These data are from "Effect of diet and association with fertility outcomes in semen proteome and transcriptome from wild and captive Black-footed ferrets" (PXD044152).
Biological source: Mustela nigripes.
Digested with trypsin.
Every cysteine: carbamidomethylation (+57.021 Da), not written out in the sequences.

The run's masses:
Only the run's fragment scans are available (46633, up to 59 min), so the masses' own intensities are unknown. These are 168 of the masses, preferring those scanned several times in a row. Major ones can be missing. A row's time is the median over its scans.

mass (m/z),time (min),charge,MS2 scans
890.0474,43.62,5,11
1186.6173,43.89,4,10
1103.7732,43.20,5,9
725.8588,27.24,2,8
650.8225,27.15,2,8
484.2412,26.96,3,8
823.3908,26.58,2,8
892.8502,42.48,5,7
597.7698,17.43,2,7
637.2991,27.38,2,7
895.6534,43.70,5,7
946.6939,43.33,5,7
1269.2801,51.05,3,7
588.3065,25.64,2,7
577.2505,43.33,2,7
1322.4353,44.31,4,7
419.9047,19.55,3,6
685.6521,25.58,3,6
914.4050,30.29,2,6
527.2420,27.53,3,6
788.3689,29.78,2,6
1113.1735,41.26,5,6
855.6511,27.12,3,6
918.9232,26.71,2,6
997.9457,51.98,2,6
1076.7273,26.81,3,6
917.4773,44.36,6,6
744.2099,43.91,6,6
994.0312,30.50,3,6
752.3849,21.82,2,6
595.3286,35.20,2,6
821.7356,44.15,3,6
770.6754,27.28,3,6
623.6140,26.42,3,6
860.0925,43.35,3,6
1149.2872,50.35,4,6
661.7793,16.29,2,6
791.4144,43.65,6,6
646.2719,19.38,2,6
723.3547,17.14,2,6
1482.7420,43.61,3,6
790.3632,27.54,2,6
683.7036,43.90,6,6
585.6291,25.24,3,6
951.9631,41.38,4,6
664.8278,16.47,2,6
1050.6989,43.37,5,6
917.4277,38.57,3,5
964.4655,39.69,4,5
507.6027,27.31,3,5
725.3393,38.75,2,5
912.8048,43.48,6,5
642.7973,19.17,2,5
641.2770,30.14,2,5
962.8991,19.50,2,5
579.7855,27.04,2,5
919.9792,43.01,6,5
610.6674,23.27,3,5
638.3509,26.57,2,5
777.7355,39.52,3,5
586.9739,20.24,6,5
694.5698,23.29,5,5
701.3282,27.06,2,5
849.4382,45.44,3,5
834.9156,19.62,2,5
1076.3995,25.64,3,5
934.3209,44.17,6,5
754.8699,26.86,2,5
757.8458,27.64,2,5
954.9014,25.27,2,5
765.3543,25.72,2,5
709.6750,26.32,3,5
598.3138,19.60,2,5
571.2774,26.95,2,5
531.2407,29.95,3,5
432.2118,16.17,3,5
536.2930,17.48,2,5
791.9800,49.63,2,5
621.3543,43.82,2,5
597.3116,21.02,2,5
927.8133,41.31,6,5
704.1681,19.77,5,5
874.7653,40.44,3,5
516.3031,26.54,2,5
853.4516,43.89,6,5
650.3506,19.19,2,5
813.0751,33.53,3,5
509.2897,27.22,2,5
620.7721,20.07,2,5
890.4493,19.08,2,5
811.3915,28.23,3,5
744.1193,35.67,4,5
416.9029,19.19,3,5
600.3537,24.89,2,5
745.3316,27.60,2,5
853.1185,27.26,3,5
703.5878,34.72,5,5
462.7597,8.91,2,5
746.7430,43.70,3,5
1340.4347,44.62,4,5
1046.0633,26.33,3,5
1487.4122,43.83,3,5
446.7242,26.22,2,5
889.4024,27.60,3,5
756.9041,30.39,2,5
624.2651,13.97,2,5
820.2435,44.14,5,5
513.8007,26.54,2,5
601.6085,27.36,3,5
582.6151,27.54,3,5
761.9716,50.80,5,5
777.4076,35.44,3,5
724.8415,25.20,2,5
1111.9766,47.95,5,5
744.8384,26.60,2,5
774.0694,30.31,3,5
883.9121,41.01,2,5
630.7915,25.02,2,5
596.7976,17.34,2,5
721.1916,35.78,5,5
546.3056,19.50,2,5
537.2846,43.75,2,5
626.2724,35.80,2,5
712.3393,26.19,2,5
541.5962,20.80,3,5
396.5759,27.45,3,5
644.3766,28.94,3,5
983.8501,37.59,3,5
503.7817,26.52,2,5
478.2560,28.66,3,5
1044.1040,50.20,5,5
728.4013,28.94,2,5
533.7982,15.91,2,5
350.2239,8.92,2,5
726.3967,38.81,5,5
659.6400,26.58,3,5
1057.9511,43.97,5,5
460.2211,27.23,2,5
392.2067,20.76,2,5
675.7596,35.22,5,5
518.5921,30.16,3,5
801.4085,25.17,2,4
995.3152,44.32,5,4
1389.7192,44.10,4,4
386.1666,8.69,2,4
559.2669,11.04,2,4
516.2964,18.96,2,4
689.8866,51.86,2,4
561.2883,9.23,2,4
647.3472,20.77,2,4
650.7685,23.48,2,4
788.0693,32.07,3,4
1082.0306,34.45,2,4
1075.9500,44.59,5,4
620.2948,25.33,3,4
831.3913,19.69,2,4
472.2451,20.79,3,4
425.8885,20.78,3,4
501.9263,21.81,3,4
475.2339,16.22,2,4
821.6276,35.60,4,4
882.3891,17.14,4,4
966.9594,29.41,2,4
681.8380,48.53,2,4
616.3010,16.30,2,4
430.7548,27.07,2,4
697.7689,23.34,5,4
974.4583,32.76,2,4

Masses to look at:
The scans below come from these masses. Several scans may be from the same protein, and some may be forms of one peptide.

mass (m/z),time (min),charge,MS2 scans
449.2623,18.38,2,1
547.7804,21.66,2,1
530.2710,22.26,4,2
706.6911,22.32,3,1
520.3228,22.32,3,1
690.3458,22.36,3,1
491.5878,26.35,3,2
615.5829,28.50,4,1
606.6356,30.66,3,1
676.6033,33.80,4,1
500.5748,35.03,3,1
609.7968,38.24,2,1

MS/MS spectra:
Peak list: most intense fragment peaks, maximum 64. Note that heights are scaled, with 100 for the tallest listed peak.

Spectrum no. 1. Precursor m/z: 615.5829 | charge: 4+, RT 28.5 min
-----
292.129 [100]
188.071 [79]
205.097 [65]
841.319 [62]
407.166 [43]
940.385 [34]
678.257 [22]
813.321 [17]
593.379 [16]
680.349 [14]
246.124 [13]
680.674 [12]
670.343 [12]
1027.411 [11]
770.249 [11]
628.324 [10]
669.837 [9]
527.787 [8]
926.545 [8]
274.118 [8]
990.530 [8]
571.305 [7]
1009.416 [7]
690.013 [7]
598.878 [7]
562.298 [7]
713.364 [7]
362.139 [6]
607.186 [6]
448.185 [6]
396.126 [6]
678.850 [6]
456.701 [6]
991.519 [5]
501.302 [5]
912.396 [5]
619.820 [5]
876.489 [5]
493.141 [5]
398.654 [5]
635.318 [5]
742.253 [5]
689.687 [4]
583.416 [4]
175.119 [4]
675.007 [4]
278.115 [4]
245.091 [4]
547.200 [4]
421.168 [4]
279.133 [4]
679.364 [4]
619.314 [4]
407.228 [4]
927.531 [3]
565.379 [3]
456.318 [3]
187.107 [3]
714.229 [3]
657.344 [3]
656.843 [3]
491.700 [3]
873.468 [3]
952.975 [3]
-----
Fragment assignments: no assignments
Potential peptides: unidentified

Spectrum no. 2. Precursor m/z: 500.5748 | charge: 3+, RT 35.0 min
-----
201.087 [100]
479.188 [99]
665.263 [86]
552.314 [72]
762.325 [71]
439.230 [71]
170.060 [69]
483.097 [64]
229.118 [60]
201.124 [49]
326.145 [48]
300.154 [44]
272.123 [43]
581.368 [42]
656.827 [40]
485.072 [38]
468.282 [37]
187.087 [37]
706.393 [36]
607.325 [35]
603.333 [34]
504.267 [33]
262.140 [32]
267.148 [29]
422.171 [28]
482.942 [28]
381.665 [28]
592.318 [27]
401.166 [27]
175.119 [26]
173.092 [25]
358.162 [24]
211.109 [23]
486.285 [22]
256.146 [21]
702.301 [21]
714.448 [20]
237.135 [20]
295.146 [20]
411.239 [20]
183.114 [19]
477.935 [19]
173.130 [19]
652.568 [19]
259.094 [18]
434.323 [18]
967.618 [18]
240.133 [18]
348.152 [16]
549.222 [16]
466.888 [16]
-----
Fragment assignments: 262.140 -> y2 | 326.145 -> b3 | 381.665 -> y6^2 | 422.171 -> y3 | 439.230 -> b4 | 479.188 -> y4 | 552.314 -> b5 | 762.325 -> y6
Potential peptides:
1. TSHLLWPWGCDK, 0.99

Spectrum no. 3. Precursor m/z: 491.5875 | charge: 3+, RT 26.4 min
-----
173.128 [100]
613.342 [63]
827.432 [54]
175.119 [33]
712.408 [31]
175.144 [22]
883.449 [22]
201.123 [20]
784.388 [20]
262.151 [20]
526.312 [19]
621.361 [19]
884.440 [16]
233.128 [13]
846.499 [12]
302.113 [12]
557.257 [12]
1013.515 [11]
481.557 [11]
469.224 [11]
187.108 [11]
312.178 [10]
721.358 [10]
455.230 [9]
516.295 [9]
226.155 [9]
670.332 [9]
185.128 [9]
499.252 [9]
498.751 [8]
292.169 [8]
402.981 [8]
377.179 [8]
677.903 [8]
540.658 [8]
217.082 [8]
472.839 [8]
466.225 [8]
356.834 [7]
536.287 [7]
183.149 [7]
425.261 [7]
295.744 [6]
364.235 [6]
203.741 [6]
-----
Fragment assignments: 173.128 -> a2 | 175.119 -> y1 | 187.108 -> VS internal | 201.123 -> b2 | 302.113 -> WD internal | 312.178 -> y2 | 425.261 -> y3 | 498.751 -> y8-NH3^2 | 499.252 -> y8-NH3^2 13C | 526.312 -> y4 | 613.342 -> y5 | 712.408 -> y6 | 827.432 -> y7 | 1013.515 -> y8
Potential peptides:
1. SLTGTWDVSTLHR, 0.99

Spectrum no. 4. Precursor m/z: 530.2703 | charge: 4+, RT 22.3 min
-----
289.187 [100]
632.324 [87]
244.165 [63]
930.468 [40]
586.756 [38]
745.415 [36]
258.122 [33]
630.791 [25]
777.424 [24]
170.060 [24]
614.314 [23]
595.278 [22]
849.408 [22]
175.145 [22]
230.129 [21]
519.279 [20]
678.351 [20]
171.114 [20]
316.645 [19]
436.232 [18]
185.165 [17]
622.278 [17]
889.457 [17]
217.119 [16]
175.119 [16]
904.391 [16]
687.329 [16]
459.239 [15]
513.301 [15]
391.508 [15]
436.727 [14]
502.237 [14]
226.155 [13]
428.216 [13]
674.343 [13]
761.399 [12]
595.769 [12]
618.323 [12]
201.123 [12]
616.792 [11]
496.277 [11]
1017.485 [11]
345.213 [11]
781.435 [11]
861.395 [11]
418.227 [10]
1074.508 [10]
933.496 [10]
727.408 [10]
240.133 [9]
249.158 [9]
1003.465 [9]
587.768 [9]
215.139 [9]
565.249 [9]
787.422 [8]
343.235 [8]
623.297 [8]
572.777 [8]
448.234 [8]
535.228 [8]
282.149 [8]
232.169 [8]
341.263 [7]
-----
Fragment assignments: 226.155 -> y2-H2O | 230.129 -> a2 | 244.165 -> y2 | 258.122 -> b2 | 345.213 -> y3 | 586.756 -> b10-NH3^2 | 595.278 -> b10^2 | 614.314 -> y6-H2O | 622.278 -> b11-NH3^2 | 630.791 -> b11^2 | 632.324 -> y6 | 687.329 -> b12^2 | 745.415 -> y7 | 1074.508 -> b9
Potential peptides:
1. WAVSEVQHHDAIIGTETPK, 0.90

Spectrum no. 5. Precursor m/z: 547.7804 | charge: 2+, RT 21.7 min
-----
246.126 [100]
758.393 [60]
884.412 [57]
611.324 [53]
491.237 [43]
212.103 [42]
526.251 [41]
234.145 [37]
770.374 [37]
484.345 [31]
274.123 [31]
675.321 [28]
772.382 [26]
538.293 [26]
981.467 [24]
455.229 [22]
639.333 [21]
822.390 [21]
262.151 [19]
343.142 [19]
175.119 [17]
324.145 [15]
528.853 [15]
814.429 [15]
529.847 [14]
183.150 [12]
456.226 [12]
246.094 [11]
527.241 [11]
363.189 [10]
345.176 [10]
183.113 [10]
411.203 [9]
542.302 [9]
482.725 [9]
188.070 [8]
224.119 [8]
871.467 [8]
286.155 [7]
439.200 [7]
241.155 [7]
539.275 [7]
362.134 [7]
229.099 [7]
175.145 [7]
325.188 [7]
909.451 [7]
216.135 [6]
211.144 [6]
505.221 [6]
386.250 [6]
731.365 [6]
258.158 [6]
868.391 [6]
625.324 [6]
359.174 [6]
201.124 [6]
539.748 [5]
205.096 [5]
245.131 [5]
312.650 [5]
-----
Fragment assignments: 183.150 -> a2 | 211.144 -> b2 | 216.135 -> y2-H2O | 234.145 -> y2 | 325.188 -> b3 | 343.142 -> PNM internal | 345.176 -> y3-H2O | 359.174 -> NMI internal | 363.189 -> y3 | 439.200 -> b4-NH3 | 456.226 -> b4 | 482.725 -> y8-NH3^2 | 491.237 -> y8^2 | 526.251 -> y4 | 539.275 -> parent-NH3^2 | 639.333 -> y5 | 770.374 -> y6 | 884.412 -> y7 | 981.467 -> y8
Potential peptides:
1. LPNMIYESK, 0.99

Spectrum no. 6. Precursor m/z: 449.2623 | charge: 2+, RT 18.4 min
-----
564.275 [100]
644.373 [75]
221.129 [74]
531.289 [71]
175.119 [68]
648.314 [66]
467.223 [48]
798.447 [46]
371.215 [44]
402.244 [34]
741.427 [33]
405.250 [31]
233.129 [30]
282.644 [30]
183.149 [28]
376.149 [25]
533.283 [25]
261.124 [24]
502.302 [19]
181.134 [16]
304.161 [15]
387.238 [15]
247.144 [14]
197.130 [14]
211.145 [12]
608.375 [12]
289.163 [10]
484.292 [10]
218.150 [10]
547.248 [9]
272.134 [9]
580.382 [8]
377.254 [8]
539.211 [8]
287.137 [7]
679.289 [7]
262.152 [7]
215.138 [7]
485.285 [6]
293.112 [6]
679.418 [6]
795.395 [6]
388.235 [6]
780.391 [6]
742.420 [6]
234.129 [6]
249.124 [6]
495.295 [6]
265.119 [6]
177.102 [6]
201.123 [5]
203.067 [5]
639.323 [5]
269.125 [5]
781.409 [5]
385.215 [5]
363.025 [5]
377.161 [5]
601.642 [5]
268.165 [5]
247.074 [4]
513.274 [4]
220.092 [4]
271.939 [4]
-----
Fragment assignments: 175.119 -> y1 | 268.165 -> GPL internal | 272.134 -> y2-NH3 | 289.163 -> y2 | 371.215 -> y6^2 | 385.215 -> y3-NH3 | 402.244 -> y3 | 513.274 -> y4-H2O | 531.289 -> y4 | 644.373 -> y5 | 741.427 -> y6 | 798.447 -> y7
Potential peptides:
1. VGPLELNR, 0.99
Likely also present: KLYPYDPYER, charge 3, m/z 448.56; its peaks: 304.161 -> y2 | 405.250 -> b3 | 467.223 -> y3 | 502.302 -> b4 | 564.275 -> y4 | 780.391 -> b6

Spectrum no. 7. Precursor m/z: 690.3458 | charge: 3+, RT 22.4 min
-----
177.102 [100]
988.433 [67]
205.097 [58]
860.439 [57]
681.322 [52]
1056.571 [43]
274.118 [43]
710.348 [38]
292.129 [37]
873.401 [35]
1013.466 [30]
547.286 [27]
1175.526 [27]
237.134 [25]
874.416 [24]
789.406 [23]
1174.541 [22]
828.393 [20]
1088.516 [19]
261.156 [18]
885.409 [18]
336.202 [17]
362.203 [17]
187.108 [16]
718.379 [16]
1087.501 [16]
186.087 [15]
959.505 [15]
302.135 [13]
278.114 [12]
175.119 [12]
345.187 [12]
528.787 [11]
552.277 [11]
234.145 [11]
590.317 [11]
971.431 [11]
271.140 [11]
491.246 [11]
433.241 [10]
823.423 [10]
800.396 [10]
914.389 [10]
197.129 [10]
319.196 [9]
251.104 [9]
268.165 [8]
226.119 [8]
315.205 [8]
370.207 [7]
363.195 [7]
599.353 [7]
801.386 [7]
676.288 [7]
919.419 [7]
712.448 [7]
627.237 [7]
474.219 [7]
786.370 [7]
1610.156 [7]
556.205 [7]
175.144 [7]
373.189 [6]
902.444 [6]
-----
Fragment assignments: 234.145 -> y2 | 237.134 -> b2 | 268.165 -> PVA internal | 271.140 -> AAQ internal | 336.202 -> b3 | 370.207 -> VAAQ internal | 474.219 -> y4-NH3 | 491.246 -> y4 | 528.787 -> y10^2 | 552.277 -> b5 | 590.317 -> y5 | 681.322 -> b6 | 718.379 -> y6 | 789.406 -> y7 | 800.396 -> a7 | 828.393 -> b7 | 860.439 -> y8 | 885.409 -> b8 | 959.505 -> y9 | 1013.466 -> b9 | 1056.571 -> y10
Potential peptides:
1. VHVTDEFGQPVAAQVQESK, 0.99

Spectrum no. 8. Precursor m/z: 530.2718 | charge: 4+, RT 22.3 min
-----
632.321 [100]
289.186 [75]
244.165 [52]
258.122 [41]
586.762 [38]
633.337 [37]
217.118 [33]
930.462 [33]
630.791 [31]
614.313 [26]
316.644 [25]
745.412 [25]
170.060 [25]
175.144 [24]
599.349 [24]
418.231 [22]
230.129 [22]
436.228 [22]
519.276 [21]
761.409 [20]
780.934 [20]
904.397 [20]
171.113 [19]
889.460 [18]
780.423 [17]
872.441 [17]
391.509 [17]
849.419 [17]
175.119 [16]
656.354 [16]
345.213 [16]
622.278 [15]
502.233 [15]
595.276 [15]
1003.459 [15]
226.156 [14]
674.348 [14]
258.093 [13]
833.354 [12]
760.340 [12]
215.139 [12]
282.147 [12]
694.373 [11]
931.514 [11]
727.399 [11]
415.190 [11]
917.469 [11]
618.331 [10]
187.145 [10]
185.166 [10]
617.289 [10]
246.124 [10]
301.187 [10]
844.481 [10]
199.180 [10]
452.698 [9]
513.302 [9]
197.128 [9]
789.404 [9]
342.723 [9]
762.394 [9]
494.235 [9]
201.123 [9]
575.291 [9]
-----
The same precursor as scan 4 and at about the same time. Recurring here: scan 4's b2, b10^2, b11^2, y2, y3, y6 and y7.
Fragment assignments: 226.156 -> y2-H2O | 230.129 -> a2 | 244.165 -> y2 | 258.122 -> b2 | 345.213 -> y3 | 494.235 -> EVQH internal | 586.762 -> b10-NH3^2 | 595.276 -> b10^2 | 614.313 -> y6-H2O | 622.278 -> b11-NH3^2 | 630.791 -> b11^2 | 632.321 -> y6 | 727.399 -> y7-H2O | 745.412 -> y7 | 872.441 -> y16-H2O^2
Potential peptides:
1. WAVSEVQHHDAIIGTETPK, 0.90

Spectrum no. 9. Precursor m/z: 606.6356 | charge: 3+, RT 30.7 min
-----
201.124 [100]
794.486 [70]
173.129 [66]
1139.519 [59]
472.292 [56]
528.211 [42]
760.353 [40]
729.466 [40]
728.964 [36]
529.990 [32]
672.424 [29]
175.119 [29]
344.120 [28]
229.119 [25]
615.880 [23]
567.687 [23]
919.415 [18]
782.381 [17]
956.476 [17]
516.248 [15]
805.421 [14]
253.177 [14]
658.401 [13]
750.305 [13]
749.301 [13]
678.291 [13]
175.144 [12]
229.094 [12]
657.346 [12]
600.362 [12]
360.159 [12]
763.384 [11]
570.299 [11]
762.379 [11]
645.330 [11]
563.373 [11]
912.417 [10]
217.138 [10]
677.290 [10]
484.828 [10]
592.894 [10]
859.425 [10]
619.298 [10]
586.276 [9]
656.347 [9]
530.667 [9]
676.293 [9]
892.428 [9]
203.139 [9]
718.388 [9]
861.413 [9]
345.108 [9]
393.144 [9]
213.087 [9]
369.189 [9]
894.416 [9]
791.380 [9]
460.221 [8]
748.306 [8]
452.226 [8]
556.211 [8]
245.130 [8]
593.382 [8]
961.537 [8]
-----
Fragment assignments: 175.119 -> y1 | 619.298 -> b5 | 645.330 -> y5 | 760.353 -> y6 | 859.425 -> y7 | 861.413 -> b7 | 956.476 -> y8
Potential peptides:
1. KFPDMIEPVDENNIR as its M+1 isotope, 0.85

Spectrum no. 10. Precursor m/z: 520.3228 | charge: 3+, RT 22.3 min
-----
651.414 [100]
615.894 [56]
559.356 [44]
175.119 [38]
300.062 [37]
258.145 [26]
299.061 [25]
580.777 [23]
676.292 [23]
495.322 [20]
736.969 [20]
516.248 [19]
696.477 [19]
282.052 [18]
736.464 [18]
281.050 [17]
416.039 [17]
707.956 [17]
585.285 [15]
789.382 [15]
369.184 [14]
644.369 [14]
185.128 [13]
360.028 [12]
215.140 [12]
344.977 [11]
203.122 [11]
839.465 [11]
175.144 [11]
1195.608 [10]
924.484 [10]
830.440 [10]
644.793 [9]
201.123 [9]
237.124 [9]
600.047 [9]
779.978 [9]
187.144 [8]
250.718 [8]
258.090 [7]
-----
Fragment assignments: 175.119 -> y1 | 185.128 -> LA internal | 258.145 -> b3 | 495.322 -> y8^2 | 559.356 -> y9^2 | 615.894 -> y10^2 | 651.414 -> y11^2 | 696.477 -> y6 | 707.956 -> y12^2 | 736.464 -> y13^2 | 736.969 -> y13^2 13C | 779.978 -> parent^2
Potential peptides:
1. SGLALQHRPVVLLR, 0.99

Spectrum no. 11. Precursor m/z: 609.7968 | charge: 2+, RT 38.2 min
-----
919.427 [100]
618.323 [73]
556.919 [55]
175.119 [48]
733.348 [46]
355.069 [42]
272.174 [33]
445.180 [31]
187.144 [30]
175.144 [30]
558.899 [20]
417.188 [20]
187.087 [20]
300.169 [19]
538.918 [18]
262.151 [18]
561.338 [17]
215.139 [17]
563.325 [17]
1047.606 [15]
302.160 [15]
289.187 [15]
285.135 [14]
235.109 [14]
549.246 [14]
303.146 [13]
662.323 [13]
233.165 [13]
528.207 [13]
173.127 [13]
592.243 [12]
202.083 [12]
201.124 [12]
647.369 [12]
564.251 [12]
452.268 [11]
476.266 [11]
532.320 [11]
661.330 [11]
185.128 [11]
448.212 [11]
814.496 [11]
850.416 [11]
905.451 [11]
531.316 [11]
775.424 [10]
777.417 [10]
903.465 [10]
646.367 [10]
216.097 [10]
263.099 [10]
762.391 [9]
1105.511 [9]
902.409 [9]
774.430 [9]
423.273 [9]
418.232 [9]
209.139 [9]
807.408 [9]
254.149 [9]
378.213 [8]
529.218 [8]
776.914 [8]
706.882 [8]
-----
Fragment assignments: 175.119 -> y1 | 272.174 -> a2 | 300.169 -> b2 | 448.212 -> y4 | 618.323 -> y6 | 733.348 -> y7 | 902.409 -> y8-NH3 | 919.427 -> y8 | 1105.511 -> y9
Potential peptides:
1. LWWDGIASDR, 0.99

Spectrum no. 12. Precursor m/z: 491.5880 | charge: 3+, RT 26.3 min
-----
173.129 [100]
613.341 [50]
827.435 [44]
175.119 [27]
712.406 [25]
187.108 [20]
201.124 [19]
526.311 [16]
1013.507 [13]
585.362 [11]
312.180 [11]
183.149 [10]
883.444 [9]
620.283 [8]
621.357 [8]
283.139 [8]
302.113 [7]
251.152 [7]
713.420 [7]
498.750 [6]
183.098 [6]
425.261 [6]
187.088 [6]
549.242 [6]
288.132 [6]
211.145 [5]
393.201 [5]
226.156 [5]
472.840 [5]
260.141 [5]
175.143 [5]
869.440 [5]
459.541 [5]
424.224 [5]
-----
The same precursor as scan 3 and at about the same time. Recurring here: scan 3's y1, y2, y3, y4, y5, y6, y7 and y8.
Fragment assignments: 173.129 -> a2 | 175.119 -> y1 | 187.108 -> VS internal | 201.124 -> b2 | 251.152 -> LH internal | 260.141 -> TW-CO internal | 288.132 -> TW internal | 302.113 -> WD internal | 312.180 -> y2 | 425.261 -> y3 | 498.750 -> y8-NH3^2 | 526.311 -> y4 | 613.341 -> y5 | 712.406 -> y6 | 827.435 -> y7 | 1013.507 -> y8
Potential peptides:
1. SLTGTWDVSTLHR, 0.99

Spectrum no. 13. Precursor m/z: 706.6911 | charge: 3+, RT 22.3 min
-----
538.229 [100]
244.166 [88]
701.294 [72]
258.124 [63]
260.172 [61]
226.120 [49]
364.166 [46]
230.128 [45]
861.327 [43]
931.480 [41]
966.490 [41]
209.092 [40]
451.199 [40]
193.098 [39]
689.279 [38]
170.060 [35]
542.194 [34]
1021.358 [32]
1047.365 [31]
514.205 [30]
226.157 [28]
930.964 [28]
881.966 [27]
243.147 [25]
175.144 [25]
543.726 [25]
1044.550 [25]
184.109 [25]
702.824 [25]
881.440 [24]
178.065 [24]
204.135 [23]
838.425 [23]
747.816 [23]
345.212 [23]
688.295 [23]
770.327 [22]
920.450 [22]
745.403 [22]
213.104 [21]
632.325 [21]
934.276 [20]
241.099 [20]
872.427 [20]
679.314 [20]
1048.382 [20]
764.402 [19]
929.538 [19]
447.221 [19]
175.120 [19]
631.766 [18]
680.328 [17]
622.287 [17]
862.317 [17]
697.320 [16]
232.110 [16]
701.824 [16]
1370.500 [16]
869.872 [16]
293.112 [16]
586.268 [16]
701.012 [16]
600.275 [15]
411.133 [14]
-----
Same neutral mass as scan 4, in a different charge state and at about the same time. The peaks in common include that scan's b2, y2, y3, y6 and y7.
Fragment assignments: 226.157 -> y2-H2O | 230.128 -> a2 | 244.166 -> y2 | 258.124 -> b2 | 345.212 -> y3 | 586.268 -> b10-H2O^2 | 622.287 -> b11-NH3^2 | 632.325 -> y6 | 701.012 -> parent-NH3^3 | 745.403 -> y7 | 764.402 -> y14-H2O^2 | 872.427 -> y16-H2O^2 | 881.440 -> y16^2 | 929.538 -> y9 | 930.964 -> y17^2 | 966.490 -> y18^2 | 1044.550 -> y10
Potential peptides:
1. WAVSEVQHHDAIIGTETPK, 0.99

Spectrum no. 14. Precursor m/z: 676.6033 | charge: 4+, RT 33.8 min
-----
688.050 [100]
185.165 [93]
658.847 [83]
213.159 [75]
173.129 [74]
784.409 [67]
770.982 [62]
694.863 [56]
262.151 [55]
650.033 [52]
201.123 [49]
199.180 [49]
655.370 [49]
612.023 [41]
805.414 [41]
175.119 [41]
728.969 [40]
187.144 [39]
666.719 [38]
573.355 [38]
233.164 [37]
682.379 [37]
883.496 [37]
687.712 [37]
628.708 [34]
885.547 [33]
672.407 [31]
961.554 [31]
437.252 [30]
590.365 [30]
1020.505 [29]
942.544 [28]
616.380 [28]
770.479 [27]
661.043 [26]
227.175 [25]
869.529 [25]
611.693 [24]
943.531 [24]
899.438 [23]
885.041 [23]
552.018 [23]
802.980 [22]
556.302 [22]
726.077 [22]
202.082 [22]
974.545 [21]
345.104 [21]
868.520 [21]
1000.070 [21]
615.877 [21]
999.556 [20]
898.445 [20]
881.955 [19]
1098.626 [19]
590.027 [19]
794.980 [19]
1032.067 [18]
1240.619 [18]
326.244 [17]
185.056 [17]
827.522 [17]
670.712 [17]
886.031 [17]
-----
Fragment assignments: 175.119 -> y1 | 185.165 -> a2 | 213.159 -> b2 | 326.244 -> b3 | 556.302 -> y4 | 655.370 -> y5 | 784.409 -> y6 | 1240.619 -> y11
Potential peptides:
1. LVLLSEQAHGISSQGN[Deamidated]GQVEVMLHR, 0.80
2. LVLLSEQAHGISSQGNGQ[Deamidated]VEVMLHR, 0.05

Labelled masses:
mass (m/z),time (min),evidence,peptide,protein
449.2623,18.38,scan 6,VGPLELNR,Alpha-mannosidase (A0A8U0S118)
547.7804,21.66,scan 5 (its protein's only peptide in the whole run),LPNMIYESK,Mammaglobin-A-like (A0A8U0N730) (rests on one peptide)
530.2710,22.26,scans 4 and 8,WAVSEVQHHDAIIGTETPK,Alpha-mannosidase (A0A8U0S118)
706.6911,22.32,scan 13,WAVSEVQHHDAIIGTETPK,Alpha-mannosidase (A0A8U0S118)
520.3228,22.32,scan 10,SGLALQHRPVVLLR,a variant or close relative of Alpha-mannosidase (A0A8U0S118)
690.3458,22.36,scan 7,VHVTDEFGQPVAAQVQESK,Alpha-mannosidase (A0A8U0S118)
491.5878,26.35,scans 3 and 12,SLTGTWDVSTLHR,Alpha-mannosidase (A0A8U0S118)
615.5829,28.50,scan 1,no label,-
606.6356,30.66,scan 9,KFPDMIEPVDENNIR as its M+1 isotope,Alpha-mannosidase (A0A8U0S118)
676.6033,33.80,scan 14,LVLLSEQAHGISSQGN[Deamidated]GQVEVMLHR (uncertain),a variant or close relative of Alpha-mannosidase (A0A8U0S118)
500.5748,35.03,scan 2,TSHLLWPWGCDK,Alpha-mannosidase (A0A8U0S118)
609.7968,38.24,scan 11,LWWDGIASDR,Alpha-mannosidase (A0A8U0S118)

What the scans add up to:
- Scans 2, 3, 4, 6, 7, 8, 9, 10, 11, 12, 13 and 14: 9 peptides of Alpha-mannosidase (LOC101671390, A0A8U0S118, Mustela putorius) or of its close relatives.